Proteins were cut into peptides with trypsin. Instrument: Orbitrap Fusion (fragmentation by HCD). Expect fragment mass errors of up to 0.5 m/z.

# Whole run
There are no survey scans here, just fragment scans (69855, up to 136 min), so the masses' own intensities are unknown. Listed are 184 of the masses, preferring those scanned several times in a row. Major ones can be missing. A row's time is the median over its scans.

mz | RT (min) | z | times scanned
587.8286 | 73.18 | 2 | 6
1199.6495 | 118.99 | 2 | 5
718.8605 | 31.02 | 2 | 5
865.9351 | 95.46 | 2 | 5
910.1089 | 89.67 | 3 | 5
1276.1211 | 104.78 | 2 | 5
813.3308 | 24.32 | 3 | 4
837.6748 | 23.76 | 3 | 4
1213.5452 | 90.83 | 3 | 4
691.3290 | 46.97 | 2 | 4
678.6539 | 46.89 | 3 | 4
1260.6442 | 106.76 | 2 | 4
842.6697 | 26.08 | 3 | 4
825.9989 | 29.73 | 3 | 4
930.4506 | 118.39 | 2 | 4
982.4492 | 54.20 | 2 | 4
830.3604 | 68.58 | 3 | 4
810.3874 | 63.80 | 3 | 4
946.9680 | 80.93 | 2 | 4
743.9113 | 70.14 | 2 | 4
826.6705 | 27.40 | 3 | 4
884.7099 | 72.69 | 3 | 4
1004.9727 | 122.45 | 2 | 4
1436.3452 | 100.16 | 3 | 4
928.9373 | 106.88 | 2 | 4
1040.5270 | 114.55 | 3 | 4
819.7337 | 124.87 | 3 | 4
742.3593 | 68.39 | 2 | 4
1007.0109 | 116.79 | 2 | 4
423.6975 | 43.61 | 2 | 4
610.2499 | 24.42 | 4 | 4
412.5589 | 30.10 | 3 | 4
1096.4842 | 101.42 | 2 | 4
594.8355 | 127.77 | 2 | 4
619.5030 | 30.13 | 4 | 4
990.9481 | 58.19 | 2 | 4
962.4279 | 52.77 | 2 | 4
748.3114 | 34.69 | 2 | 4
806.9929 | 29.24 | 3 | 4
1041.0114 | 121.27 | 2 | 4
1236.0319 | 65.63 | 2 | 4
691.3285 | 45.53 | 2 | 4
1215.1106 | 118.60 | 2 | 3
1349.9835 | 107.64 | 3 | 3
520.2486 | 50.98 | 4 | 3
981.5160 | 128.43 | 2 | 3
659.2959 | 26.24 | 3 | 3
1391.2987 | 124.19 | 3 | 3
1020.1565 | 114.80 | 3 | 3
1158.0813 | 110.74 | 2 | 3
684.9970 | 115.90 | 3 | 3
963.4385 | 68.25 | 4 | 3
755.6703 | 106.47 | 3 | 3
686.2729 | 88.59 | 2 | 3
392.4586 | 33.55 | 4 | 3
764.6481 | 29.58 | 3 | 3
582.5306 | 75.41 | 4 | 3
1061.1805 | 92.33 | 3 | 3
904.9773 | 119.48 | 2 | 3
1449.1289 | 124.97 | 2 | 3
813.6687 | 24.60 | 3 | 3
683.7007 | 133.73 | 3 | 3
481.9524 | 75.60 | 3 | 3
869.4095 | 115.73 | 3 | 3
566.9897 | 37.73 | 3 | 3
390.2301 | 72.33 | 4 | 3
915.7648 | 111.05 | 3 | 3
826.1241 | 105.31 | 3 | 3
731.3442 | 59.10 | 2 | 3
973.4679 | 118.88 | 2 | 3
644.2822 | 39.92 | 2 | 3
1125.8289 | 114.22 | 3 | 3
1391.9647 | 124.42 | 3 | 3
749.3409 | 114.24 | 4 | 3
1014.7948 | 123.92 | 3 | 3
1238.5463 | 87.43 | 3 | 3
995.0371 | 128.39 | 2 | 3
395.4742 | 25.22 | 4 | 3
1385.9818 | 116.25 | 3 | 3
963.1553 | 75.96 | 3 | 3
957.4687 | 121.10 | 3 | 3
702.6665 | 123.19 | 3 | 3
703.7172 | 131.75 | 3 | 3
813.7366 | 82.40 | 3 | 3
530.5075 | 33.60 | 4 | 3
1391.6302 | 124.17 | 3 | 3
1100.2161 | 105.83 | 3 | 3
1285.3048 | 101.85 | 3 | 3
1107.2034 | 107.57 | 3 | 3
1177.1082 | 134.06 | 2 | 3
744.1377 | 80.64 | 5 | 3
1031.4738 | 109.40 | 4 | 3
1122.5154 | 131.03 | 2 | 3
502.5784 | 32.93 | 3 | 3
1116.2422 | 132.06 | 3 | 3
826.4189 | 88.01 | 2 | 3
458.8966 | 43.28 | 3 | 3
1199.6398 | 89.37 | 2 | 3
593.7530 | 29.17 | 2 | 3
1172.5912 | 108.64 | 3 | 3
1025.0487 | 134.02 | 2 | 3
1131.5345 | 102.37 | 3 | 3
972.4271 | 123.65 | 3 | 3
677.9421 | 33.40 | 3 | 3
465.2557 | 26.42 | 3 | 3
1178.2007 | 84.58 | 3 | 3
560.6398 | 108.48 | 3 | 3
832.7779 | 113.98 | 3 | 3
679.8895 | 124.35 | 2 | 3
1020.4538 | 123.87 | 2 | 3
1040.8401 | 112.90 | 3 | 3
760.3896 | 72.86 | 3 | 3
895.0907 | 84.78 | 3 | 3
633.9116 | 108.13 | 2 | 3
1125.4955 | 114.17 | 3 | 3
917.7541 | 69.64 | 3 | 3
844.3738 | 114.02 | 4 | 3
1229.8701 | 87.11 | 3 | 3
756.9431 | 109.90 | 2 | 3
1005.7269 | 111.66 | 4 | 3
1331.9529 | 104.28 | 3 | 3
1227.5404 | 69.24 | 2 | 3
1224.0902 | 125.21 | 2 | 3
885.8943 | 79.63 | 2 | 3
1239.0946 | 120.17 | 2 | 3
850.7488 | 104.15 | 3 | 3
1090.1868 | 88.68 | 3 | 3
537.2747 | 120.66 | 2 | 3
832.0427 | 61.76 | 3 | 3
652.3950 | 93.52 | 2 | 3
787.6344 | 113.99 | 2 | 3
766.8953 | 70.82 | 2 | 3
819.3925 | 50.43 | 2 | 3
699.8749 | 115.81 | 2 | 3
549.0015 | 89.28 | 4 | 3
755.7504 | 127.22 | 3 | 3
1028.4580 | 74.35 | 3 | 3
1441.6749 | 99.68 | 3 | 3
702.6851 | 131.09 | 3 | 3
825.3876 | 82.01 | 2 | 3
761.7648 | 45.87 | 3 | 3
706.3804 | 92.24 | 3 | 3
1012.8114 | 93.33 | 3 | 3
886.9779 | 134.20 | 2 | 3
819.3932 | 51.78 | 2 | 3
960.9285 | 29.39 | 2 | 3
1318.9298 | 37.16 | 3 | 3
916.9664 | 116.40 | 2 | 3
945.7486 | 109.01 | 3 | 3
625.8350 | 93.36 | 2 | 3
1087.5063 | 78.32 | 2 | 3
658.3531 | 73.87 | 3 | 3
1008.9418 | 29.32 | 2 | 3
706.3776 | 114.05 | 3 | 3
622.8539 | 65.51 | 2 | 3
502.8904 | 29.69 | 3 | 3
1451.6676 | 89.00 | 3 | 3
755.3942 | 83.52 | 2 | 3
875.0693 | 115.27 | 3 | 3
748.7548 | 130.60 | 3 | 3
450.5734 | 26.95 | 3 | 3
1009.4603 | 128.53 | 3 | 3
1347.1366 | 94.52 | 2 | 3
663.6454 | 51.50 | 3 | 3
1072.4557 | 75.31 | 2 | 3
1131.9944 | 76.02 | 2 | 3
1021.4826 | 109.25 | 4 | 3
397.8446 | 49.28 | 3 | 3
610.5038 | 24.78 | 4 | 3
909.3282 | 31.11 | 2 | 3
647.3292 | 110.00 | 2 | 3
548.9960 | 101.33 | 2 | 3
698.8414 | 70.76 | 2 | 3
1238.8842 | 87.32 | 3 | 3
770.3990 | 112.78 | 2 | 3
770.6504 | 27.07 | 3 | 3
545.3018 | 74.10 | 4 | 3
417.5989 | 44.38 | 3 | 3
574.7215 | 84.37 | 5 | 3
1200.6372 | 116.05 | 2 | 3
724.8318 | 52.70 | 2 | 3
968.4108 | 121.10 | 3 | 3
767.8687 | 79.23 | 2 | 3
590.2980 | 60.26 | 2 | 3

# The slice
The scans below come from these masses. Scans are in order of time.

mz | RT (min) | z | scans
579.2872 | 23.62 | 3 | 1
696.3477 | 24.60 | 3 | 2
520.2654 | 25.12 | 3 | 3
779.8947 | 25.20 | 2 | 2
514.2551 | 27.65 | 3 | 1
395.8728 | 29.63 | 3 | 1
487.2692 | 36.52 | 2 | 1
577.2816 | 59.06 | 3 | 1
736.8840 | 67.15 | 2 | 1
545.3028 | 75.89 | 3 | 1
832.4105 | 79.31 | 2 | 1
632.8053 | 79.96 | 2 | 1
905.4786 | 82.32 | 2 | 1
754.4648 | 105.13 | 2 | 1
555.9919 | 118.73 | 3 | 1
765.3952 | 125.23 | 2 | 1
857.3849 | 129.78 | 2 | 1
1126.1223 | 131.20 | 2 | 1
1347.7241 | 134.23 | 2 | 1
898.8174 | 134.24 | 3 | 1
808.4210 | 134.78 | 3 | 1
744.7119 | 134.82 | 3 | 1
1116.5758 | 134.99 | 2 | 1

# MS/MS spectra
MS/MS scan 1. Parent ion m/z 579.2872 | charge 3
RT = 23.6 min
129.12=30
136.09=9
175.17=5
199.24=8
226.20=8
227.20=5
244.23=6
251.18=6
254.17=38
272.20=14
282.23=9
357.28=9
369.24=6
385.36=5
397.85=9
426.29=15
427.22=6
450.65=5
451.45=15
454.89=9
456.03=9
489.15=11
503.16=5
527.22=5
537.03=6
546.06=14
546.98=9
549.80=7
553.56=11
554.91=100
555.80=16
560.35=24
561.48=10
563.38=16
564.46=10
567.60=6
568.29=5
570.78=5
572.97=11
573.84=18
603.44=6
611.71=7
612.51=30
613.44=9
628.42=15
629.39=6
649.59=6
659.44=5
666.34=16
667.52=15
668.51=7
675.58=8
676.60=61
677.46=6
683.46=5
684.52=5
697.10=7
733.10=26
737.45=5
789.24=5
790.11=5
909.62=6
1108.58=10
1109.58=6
Fragment matches:
554.91: y10++
676.60: y12++
254.17: b3-H2O
612.51: y11++
733.10: y13++
560.35: y15+++
563.38: y5
666.34: y6
426.29: y4
451.45: y12+++
628.42: b6
272.20: b3
489.15: y13+++
1108.58: y10
454.89: y8++
357.28: a4
282.23: y5++
397.85: y7++
675.58: b13-H2O++
603.44: y11-H2O++
629.39: b6 isotope
244.23: a3
369.24: y3
427.22: y4 isotope
1109.58: y10 isotope
175.17: y1
385.36: b4
Leading candidate: GTLIKDPCNKCHGHGR, high, 90%

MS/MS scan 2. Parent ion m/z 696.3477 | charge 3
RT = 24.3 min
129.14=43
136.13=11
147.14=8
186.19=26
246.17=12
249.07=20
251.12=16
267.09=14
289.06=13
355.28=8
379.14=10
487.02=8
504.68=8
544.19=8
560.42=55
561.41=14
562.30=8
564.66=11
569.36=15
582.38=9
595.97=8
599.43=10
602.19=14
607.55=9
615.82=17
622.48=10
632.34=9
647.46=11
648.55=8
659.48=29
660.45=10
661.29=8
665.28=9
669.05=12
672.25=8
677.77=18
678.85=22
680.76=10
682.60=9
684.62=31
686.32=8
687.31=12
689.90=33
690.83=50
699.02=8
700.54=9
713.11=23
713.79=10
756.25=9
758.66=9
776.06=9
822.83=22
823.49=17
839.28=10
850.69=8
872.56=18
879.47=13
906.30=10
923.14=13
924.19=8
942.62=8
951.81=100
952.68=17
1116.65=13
Fragment matches:
951.81: y18++
690.83: p-H2O+++
129.14: y1-H2O
186.19: b2
872.56: y7
569.36: b7-H2O
923.14: y17++
1116.65: y9
879.47: y16++
544.19: b12++
850.69: b17++
147.14: y1
942.62: y18-H2O++
Leading candidate: GKGSLGSQGAKDEPEEELQK, high, 95%

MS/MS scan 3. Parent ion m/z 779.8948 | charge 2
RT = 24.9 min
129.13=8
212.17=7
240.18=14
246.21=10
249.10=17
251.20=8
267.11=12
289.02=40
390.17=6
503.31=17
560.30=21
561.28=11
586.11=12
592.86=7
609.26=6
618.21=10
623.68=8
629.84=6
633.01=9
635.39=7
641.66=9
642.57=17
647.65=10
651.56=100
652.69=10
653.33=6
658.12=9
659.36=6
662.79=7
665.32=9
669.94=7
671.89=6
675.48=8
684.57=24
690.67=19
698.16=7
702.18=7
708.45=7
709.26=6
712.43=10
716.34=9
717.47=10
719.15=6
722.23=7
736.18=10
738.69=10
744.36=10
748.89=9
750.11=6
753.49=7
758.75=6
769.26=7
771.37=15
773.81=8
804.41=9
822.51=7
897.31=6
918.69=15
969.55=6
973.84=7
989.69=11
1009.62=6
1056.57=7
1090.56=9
Fragment matches:
651.56: y12++
642.57: y12-H2O++
503.31: y4
918.69: y8
240.18: b2-H2O
989.69: y9
618.21: y5
717.47: y6
804.41: y7
1090.56: y10
1056.57: b10
390.17: y3
Leading candidate: KEPNTANSVDISQR, very high, 99%

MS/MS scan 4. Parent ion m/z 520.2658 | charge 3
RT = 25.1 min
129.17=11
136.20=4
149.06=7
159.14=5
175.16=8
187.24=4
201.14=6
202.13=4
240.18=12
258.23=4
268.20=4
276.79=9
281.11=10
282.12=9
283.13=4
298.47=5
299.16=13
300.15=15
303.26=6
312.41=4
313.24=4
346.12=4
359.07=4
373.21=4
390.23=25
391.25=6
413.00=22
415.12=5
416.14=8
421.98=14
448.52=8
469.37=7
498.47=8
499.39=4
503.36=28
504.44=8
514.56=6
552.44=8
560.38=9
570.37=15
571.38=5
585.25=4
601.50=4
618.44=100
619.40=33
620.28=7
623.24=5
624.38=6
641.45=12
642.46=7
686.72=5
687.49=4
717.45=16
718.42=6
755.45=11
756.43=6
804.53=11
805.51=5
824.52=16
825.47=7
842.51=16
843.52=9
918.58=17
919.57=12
Same neutral mass as scan 3, in a different charge state and at about the same time. Recurring here: that scan's y3, y4, y5, y6, y7 and y8.
Fragment matches:
618.44: y5
619.40: y5 isotope
503.36: y4
390.23: y3
413.00: b8-H2O++
918.58: y8
824.52: b8-H2O
842.51: b8
717.45: y6
570.37: b5
421.98: b8++
641.45: b6
240.18: b2-H2O
919.57: y8 isotope
755.45: b7
804.53: y7
843.52: b8 isotope
504.44: y4 isotope
175.16: y1
552.44: b5-H2O
469.37: b4
624.38: b6-NH3
718.42: y6 isotope
391.25: y3 isotope
303.26: y2
756.43: b7 isotope
805.51: y7 isotope
571.38: b5 isotope
258.23: b2
Leading candidate: KEPNTANSVDISQR, very high, 99%

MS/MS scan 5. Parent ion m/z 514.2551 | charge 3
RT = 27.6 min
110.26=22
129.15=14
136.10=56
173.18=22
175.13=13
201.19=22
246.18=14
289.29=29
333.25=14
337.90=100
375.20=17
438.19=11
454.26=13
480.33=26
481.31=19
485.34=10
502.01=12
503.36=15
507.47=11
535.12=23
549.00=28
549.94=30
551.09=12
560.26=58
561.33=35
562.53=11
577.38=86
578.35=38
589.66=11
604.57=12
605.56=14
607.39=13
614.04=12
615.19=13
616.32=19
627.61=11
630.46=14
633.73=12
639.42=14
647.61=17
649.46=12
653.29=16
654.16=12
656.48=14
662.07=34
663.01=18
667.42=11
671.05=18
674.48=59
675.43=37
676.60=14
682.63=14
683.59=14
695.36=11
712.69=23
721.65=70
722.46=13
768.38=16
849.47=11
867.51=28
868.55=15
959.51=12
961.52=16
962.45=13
Fragment matches:
337.90: y6++
577.38: y5
721.65: y13++
674.48: y6
578.35: y5 isotope
662.07: y12-H2O++
549.94: y10++
289.29: y5++
867.51: b8
480.33: y4
173.18: a2
201.19: b2
110.26: immonium H
671.05: y12++
961.52: y9
868.55: b8 isotope
333.25: y3
175.13: y1
849.47: b8-H2O
Leading candidate: VTQNHGTEPPFTGR, very high, 99%

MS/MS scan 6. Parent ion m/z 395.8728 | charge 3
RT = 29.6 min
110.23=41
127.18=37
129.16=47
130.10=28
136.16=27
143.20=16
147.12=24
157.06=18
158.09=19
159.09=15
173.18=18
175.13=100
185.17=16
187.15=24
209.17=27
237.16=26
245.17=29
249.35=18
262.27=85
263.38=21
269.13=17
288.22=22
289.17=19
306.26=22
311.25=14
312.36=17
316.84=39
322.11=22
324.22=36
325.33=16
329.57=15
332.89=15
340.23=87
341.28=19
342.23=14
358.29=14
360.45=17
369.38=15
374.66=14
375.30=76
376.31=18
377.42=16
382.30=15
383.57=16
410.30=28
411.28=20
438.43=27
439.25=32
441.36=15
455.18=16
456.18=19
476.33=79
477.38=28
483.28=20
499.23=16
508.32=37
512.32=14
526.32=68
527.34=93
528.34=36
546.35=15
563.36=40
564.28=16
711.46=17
Fragment matches:
175.13: y1
340.23: b3
262.27: y2
476.33: y4
375.30: y3
526.32: b5
110.23: immonium H
563.36: y5
439.25: b4
245.17: y2-NH3
477.38: y4 isotope
158.09: y1-NH3
376.31: y3 isotope
312.36: b6++
564.28: y5 isotope
185.17: b2-H2O
358.29: y3-NH3
Leading candidate: AMHVSPSTLSR, very high, 99%

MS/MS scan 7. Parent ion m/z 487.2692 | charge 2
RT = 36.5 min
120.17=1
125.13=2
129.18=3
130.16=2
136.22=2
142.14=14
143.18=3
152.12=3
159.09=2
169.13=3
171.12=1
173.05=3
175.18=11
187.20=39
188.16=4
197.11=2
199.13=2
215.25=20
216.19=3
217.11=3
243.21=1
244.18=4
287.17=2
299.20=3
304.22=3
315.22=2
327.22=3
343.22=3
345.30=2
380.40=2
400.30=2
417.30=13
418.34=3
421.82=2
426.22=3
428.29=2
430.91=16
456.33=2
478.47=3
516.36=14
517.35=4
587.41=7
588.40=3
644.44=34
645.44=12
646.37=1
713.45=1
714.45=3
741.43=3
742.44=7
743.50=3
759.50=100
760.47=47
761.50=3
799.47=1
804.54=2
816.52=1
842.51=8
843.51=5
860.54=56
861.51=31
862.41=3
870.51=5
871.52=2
Fragment matches:
759.50: y6
860.54: y7
760.47: y6 isotope
187.20: a2
861.51: y7 isotope
215.25: b2
430.91: y7++
516.36: y4
417.30: y3
645.44: y5
175.18: y1
842.51: y7-H2O
742.44: y6-NH3
517.35: y4 isotope
418.34: y3 isotope
741.43: y6-H2O
478.47: p-H2O++
743.50: y6-NH3 isotope
197.11: b2-H2O
400.30: y3-NH3
380.40: y6++
646.37: y5 isotope
799.47: b7
Leading candidate: LTNEVELR, very high, 98%

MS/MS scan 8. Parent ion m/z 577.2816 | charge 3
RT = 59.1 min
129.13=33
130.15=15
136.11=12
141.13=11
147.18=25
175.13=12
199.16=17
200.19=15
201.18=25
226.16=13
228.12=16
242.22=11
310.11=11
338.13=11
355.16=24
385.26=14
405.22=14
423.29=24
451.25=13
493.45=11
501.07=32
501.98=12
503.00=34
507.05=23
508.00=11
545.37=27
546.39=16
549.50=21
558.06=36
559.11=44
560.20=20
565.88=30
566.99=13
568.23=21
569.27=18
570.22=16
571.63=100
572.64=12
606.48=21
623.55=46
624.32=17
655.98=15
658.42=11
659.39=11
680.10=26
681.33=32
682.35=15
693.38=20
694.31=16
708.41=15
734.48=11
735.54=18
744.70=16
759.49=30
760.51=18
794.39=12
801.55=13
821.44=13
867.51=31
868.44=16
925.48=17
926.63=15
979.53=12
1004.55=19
Fragment matches:
571.63: p-H2O+++
623.55: y10++
503.00: y8++
129.13: y1-H2O
681.33: y6
867.51: y7
680.10: y11++
147.18: y1
355.16: b3-NH3
1004.55: y8
744.70: y12++
868.44: y7 isotope
708.41: b6-H2O
801.55: y13++
226.16: b2-NH3
136.11: immonium Y
310.11: y2
Leading candidate: QNELLQHWGEQGYK, very high, 99%

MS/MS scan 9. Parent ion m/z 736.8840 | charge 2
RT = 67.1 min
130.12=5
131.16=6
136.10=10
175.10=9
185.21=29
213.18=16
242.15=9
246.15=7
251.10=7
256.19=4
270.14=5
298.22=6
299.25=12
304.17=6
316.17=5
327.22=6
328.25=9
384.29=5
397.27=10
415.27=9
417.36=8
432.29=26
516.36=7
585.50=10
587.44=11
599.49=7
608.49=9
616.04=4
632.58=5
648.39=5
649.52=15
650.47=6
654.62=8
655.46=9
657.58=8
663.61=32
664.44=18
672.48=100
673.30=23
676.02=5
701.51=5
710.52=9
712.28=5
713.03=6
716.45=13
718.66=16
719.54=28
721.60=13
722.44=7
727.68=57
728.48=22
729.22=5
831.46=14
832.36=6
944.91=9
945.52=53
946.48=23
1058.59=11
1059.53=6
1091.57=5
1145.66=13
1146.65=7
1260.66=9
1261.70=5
Fragment matches:
727.68: p-H2O++
945.52: y8
185.21: a2
946.48: y8 isotope
213.18: b2
831.46: y7
1145.66: y10
716.45: y6
587.44: y5
1058.59: y9
397.27: b4-H2O
415.27: b4
328.25: b3
175.10: y1
1260.66: y11
417.36: y3
516.36: y4
1146.65: y10 isotope
1059.53: y9 isotope
832.36: y7 isotope
304.17: y2
1261.70: y11 isotope
Leading candidate: VLDSINDEAVIER, very high, 99%

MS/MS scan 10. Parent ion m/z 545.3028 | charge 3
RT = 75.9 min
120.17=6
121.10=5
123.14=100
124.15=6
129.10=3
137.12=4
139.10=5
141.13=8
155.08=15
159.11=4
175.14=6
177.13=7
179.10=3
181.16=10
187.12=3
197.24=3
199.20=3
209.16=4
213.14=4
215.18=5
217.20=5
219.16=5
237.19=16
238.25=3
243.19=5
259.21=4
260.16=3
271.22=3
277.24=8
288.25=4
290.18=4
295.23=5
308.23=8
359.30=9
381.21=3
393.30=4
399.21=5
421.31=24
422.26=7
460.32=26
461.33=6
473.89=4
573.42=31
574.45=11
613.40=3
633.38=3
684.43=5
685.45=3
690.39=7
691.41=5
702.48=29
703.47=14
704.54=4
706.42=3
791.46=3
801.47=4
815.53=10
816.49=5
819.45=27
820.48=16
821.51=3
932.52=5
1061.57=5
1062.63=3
Fragment matches:
573.42: y5
702.48: y6
819.45: b8
460.32: y4
421.31: b4
237.19: b2
820.48: b8 isotope
155.08: b3++
703.47: y6 isotope
574.45: y5 isotope
815.53: y7
359.30: y3
308.23: b3
422.26: b4 isotope
690.39: b7
175.14: y1
461.33: y4 isotope
1061.57: b10
219.16: b2-H2O
816.49: y7 isotope
684.43: y6-H2O
932.52: b9
288.25: y2
801.47: b8-H2O
209.16: a2
290.18: b3-H2O
633.38: b6
1062.63: b10 isotope
271.22: y2-NH3
Leading candidate: HVAIPDGELEITAIR, very high, 99%

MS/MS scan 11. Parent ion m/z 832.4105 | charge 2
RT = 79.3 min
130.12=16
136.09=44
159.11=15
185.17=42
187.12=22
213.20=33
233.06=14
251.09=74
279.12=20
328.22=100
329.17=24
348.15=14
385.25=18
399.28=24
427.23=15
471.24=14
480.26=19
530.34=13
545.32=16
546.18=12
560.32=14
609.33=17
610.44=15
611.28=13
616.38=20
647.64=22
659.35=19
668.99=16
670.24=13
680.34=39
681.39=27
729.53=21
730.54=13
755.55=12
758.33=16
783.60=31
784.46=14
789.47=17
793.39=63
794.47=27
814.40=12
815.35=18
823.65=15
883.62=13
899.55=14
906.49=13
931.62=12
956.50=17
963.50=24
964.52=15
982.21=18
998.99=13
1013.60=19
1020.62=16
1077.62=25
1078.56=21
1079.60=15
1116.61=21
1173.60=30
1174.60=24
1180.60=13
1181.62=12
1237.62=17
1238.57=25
Fragment matches:
328.22: b3
793.39: y7
185.17: a2
680.34: y6
213.20: b2
794.47: y7 isotope
1077.62: y11
399.28: a4
963.50: y9
1078.56: y11 isotope
616.38: a7
480.26: y4
609.33: y5
1237.62: y13
956.50: a11
668.99: y14++
758.33: b9
1020.62: y10
427.23: b4
964.52: y9 isotope
823.65: p-H2O++
906.49: y8
1180.60: y12
1181.62: y12 isotope
Leading candidate: VLDVGCGGGILAESM[+15.9949]AR, high, 90%

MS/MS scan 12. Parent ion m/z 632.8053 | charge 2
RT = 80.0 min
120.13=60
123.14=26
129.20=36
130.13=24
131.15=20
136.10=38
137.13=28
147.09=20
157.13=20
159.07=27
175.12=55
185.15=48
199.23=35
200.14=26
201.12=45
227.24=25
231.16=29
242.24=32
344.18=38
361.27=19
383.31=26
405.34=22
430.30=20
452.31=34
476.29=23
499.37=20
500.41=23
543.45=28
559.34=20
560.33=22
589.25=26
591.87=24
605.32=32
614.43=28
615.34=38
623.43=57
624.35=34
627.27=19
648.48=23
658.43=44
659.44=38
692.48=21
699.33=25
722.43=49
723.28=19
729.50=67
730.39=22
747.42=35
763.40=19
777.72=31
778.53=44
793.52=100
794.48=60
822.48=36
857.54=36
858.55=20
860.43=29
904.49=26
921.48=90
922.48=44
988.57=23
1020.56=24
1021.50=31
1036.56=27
Fragment matches:
793.52: y7
921.48: y8
794.48: y7 isotope
623.43: y5
175.12: y1
722.43: y6
922.48: y8 isotope
344.18: b3
231.16: b2
860.43: b8
904.49: y8-NH3
476.29: y4
405.34: y3
157.13: y1-H2O
723.28: y6 isotope
Leading candidate: DDLQAVM[Oxidation]AMVR, very high, 98%

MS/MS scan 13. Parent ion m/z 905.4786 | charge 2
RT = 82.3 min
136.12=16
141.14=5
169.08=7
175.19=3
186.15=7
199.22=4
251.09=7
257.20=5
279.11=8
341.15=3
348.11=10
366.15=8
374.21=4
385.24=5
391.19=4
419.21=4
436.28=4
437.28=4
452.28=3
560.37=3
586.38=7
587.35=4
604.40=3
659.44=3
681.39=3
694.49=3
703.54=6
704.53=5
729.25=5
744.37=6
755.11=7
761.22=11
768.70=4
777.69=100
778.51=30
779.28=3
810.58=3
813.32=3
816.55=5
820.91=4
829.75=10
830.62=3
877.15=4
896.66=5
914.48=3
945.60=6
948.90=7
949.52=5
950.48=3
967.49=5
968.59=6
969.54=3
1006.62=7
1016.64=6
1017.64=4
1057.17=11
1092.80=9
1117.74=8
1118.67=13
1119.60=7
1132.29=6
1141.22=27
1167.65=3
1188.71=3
Fragment matches:
777.69: y15++
1118.67: y11
186.15: b2
1119.60: y11 isotope
169.08: b2-NH3
586.38: y5
744.37: y7
257.20: b3
374.21: y3
914.48: y9
Leading candidate: NAAPPLQGFGISAPDQVK, high, 90%

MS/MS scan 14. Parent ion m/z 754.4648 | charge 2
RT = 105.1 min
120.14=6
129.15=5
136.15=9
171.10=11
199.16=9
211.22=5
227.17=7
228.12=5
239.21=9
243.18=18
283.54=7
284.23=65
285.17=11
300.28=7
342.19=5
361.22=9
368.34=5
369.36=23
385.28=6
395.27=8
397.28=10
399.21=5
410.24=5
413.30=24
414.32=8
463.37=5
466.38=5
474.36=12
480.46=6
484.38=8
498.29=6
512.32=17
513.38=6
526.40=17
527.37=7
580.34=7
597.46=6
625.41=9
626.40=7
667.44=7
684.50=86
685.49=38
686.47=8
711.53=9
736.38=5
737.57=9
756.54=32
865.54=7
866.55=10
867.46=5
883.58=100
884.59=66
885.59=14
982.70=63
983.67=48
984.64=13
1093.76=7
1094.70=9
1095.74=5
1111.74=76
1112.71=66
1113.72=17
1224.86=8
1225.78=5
Fragment matches:
883.58: y8
684.50: y6
1111.74: y10
884.59: y8 isotope
1112.71: y10 isotope
284.23: b3
982.70: y9
983.67: y9 isotope
685.49: y6 isotope
369.36: a4
526.40: b5
474.36: y4
171.10: b2
866.55: y8-NH3
397.28: b4
625.41: b6
361.22: y3
737.57: y7-H2O
1094.70: y10-NH3
1224.86: y11
865.54: y8-H2O
527.37: b5 isotope
667.44: y6-NH3
1093.76: y10-H2O
498.29: a5
597.46: a6
867.46: y8-NH3 isotope
1225.78: y11 isotope
736.38: b7-NH3
1095.74: y10-NH3 isotope
Leading candidate: LGLIEVQAPILSRV, very high, 99%

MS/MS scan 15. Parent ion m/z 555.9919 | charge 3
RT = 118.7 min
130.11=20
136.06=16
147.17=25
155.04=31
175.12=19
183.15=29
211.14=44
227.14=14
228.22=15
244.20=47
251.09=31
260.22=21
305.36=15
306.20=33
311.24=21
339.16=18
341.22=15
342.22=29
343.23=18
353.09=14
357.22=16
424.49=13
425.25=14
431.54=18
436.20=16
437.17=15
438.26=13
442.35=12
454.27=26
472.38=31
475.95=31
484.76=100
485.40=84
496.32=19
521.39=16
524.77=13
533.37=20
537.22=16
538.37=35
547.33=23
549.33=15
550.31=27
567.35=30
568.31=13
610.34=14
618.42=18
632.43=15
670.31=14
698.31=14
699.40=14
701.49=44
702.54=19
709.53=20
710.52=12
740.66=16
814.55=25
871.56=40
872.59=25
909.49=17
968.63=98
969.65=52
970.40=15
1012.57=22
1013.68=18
Fragment matches:
484.76: y9++
968.63: y9
969.65: y9 isotope
244.20: b2
701.49: y6
871.56: y8
472.38: y4
567.35: b5
454.27: b4
147.17: y1
814.55: y7
872.59: y8 isotope
260.22: y2
130.11: y1-NH3
702.54: y6 isotope
339.16: b3-H2O
357.22: b3
436.20: b4-H2O or y8++
549.33: b5-H2O
227.14: b2-NH3
698.31: b6
568.31: b5 isotope
524.77: b10-H2O++
Leading candidate: ENLPLMPGLTQLVLK, very high, 99%

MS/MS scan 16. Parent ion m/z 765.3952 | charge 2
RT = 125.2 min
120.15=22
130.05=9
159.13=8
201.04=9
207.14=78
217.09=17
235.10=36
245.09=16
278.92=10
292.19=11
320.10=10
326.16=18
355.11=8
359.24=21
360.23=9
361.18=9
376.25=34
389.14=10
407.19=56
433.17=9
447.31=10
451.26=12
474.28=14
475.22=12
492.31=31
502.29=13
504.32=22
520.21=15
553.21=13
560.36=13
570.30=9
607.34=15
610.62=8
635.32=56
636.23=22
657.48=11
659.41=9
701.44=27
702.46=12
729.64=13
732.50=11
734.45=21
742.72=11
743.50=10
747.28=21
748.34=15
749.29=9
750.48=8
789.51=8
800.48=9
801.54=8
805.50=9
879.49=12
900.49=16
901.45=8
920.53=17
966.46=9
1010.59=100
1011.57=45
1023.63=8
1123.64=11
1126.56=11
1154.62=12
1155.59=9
Fragment matches:
1010.59: y9
207.14: a2
407.19: b4
1011.57: y9 isotope
235.10: b2
376.25: y3
492.31: a5
701.44: y6
120.15: immonium F
217.09: b2-H2O
520.21: b5
502.29: b5-H2O
1154.62: b11
702.46: y6 isotope
292.19: b3
1123.64: y10
1126.56: a11
389.14: b4-H2O
800.48: y7
1155.59: b11 isotope
966.46: b9
1023.63: b10
Leading candidate: SFGDIPLVHGMPFI, very high, 99%

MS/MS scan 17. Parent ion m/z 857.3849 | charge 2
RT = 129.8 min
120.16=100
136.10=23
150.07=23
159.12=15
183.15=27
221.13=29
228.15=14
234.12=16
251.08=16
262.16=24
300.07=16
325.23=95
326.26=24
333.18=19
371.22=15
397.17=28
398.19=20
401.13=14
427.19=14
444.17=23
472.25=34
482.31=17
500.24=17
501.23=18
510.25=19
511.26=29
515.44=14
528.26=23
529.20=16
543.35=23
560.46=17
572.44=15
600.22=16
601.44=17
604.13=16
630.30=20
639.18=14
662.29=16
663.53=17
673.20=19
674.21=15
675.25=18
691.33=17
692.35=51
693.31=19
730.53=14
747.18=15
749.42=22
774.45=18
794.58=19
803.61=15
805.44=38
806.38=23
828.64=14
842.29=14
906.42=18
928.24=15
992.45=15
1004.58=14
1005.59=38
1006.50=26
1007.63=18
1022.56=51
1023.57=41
Fragment matches:
120.16: immonium F
1022.56: b9
692.35: y6
511.26: b5-NH3
221.13: y2
397.17: b4-H2O
528.26: b5
150.07: y1
136.10: immonium Y
693.31: y6 isotope
510.25: b5-H2O
774.45: y7-NH3
906.42: b8-NH3
500.24: a5
482.31: y4
691.33: b6
159.12: a2
Leading candidate: EGNNLYCEVPINFAM, high, 90%

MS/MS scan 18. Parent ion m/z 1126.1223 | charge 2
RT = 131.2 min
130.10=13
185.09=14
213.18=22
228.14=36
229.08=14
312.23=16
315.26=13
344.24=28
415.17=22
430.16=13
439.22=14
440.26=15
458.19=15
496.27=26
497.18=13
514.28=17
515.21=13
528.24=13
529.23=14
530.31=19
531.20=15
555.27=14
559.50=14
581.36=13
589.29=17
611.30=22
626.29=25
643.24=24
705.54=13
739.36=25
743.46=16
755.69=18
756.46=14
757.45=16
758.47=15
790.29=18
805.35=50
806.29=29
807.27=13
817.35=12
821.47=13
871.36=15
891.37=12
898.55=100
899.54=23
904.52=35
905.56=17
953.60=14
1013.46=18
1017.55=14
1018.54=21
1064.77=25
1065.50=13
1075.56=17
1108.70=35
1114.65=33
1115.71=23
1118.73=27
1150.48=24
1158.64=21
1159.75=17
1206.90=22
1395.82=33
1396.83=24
Fragment matches:
898.55: y8
1114.65: y10
1395.82: y13
344.24: b3
496.27: b5-H2O
1396.83: y13 isotope
899.54: y8 isotope
1115.71: y10 isotope
213.18: b2
611.30: b6-NH3
1013.46: y9
514.28: b5
589.29: y5
743.46: b7
185.09: a2
953.60: b9
Leading candidate: LVMVANDLPALTDPLVSDVLR, very high, 99%

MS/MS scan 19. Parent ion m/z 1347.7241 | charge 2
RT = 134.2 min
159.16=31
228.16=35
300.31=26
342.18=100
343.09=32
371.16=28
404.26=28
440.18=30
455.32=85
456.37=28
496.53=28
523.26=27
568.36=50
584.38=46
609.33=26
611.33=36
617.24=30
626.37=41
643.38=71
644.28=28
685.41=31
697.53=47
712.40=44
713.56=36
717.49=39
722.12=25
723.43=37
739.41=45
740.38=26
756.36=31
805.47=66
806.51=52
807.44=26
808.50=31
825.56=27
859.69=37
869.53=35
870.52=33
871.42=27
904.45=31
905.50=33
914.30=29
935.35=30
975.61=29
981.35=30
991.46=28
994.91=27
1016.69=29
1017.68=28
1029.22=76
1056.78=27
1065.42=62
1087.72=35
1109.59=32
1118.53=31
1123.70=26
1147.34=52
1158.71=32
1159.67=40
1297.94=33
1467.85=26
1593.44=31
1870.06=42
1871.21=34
Fragment matches:
342.18: b3
455.32: b4
568.36: b5
697.53: b6
1870.06: y18
717.49: y6
1087.72: y10
1871.21: y18 isotope
905.50: b8-NH3
1297.94: y12
808.50: b7-NH3
904.45: b8-H2O
1016.69: y9
975.61: b9-H2O
456.37: b4 isotope
825.56: b7
1467.85: y14
Leading candidate: IDILLEQPAYAGLPIADALNAELDR, high, 90%

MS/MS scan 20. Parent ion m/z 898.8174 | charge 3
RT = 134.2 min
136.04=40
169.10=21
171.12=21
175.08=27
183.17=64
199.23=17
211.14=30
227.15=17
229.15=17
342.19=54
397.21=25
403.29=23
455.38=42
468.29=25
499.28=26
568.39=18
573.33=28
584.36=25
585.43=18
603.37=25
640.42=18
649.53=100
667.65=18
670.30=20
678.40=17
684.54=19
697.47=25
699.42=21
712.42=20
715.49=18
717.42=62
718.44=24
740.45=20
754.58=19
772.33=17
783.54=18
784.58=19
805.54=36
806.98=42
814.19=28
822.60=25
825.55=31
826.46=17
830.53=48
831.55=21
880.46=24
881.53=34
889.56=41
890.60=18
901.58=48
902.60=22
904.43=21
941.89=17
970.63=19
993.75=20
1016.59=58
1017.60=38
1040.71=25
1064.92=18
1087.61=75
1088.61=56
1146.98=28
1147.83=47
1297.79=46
Same neutral mass as scan 19, in a different charge state and at about the same time. Recurring here: that scan's b4, b5, b6, b7, y6, y9, y10 and y12.
Fragment matches:
649.53: y12++
1087.61: y10
717.42: y6
1016.59: y9
1088.61: y10 isotope
342.19: b3
830.53: y7
901.58: y8
1297.79: y12
455.38: b4
136.04: immonium Y
1017.60: y9 isotope
825.55: b7
211.14: b2-H2O
1146.98: b22++
175.08: y1
697.47: b6
603.37: y5
718.44: y6 isotope
403.29: y3
902.60: y8 isotope
831.55: y7 isotope
699.42: b13++ or y6-H2O
993.75: b9
640.42: y12-H2O++
568.39: b5
229.15: b2
826.46: b7 isotope
Leading candidate: IDILLEQPAYAGLPIADALNAELDR, very high, 99%

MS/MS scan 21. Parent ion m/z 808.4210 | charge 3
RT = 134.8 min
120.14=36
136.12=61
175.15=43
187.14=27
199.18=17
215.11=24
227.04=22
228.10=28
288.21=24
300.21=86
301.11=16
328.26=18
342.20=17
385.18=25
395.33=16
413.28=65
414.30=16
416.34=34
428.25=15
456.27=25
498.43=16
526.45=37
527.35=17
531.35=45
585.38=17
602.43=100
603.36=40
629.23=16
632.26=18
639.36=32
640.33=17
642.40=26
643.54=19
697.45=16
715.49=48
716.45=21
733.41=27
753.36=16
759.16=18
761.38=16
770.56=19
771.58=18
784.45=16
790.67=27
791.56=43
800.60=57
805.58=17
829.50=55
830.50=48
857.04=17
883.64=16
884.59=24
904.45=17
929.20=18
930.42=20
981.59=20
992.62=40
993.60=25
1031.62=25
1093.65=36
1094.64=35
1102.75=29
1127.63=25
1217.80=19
Fragment matches:
602.43: y5
300.21: b3
413.28: b4
136.12: immonium Y
829.50: y7
715.49: y6
531.35: y4
175.15: y1
603.36: y5 isotope
992.62: y8
526.45: b5
1093.65: y9
120.14: immonium F
416.34: y3
639.36: b6
187.14: b2
993.60: y8 isotope
288.21: y2
981.59: b9
527.35: b5 isotope
640.33: b6 isotope
585.38: y5-NH3
414.30: b4 isotope
395.33: b4-H2O
697.45: y6-H2O
498.43: a5
Leading candidate: ADILLLDNIDSFTYNLADQLR, very high, 99%

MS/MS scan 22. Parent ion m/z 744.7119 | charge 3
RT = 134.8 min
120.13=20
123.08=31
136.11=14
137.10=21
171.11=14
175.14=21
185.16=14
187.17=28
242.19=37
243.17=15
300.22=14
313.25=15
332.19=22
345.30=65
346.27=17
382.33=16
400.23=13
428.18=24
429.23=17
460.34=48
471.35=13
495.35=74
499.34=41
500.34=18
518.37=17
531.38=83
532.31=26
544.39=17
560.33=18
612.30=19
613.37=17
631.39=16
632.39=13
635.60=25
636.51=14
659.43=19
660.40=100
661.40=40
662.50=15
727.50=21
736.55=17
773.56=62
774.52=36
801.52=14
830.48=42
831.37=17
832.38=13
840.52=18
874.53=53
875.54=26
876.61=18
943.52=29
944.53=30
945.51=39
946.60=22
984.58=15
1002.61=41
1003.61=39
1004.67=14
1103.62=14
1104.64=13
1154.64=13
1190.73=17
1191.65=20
Fragment matches:
660.40: y6
531.38: y5
345.30: y3
773.56: y7
874.53: y8
460.34: y4
830.48: b9
1002.61: y10
499.34: b6
661.40: y6 isotope
945.51: y9
242.19: b3
774.52: y7 isotope
944.53: b20++
943.52: b10
875.54: y8 isotope
532.31: y5 isotope
635.60: b14-H2O++
428.18: b5
946.60: y9 isotope
175.14: y1
612.30: b7
500.34: b6 isotope
831.37: b9 isotope
1190.73: y12
984.58: y10-H2O
313.25: b4
1103.62: y11
471.35: a6
Leading candidate: AGLADAICDLVSTGATLEAN[+0.9840]GLR, high, 90%

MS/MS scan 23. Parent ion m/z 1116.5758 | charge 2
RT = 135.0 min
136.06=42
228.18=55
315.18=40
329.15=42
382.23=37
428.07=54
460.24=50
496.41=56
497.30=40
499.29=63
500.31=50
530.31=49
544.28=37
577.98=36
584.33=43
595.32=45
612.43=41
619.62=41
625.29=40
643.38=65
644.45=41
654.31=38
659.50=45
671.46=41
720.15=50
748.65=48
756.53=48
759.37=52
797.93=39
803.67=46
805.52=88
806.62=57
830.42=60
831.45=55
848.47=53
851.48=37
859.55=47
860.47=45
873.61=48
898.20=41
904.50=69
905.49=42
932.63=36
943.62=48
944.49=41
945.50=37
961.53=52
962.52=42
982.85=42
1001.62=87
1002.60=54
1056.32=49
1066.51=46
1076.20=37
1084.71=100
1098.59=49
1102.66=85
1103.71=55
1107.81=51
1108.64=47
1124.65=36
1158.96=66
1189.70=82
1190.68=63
Fragment matches:
1001.62: y10
1102.66: y11
1189.70: y12
499.29: b6
1190.68: y12 isotope
830.42: b9
1103.71: y11 isotope
1002.60: y10 isotope
530.31: y5
943.62: b10
873.61: y8
659.50: y6
595.32: y12++
612.43: b7
Leading candidate: AGLADAICDLVSTGATLEANGLR selected as M+1, high, 90%

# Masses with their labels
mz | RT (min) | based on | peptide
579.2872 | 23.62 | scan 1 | GTLIKDPCNKCHGHGR
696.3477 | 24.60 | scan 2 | GKGSLGSQGAKDEPEEELQK
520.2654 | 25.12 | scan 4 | KEPNTANSVDISQR
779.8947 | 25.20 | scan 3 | KEPNTANSVDISQR
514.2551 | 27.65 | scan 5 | VTQNHGTEPPFTGR
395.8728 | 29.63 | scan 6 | AMHVSPSTLSR
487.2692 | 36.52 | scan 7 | LTNEVELR
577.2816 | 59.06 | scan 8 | QNELLQHWGEQGYK
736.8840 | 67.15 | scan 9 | VLDSINDEAVIER
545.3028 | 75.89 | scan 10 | HVAIPDGELEITAIR
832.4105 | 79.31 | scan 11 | VLDVGCGGGILAESM[+15.9949]AR
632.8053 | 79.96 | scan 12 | DDLQAVM[Oxidation]AMVR
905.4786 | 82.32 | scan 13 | NAAPPLQGFGISAPDQVK
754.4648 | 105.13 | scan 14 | LGLIEVQAPILSRV
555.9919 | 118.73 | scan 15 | ENLPLMPGLTQLVLK
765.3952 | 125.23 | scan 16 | SFGDIPLVHGMPFI
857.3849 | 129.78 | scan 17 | EGNNLYCEVPINFAM
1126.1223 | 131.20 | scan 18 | LVMVANDLPALTDPLVSDVLR
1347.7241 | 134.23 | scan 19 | IDILLEQPAYAGLPIADALNAELDR
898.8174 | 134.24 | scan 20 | IDILLEQPAYAGLPIADALNAELDR
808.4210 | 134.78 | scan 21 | ADILLLDNIDSFTYNLADQLR
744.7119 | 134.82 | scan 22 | AGLADAICDLVSTGATLEAN[+0.9840]GLR
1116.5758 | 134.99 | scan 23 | AGLADAICDLVSTGATLEANGLR selected as M+1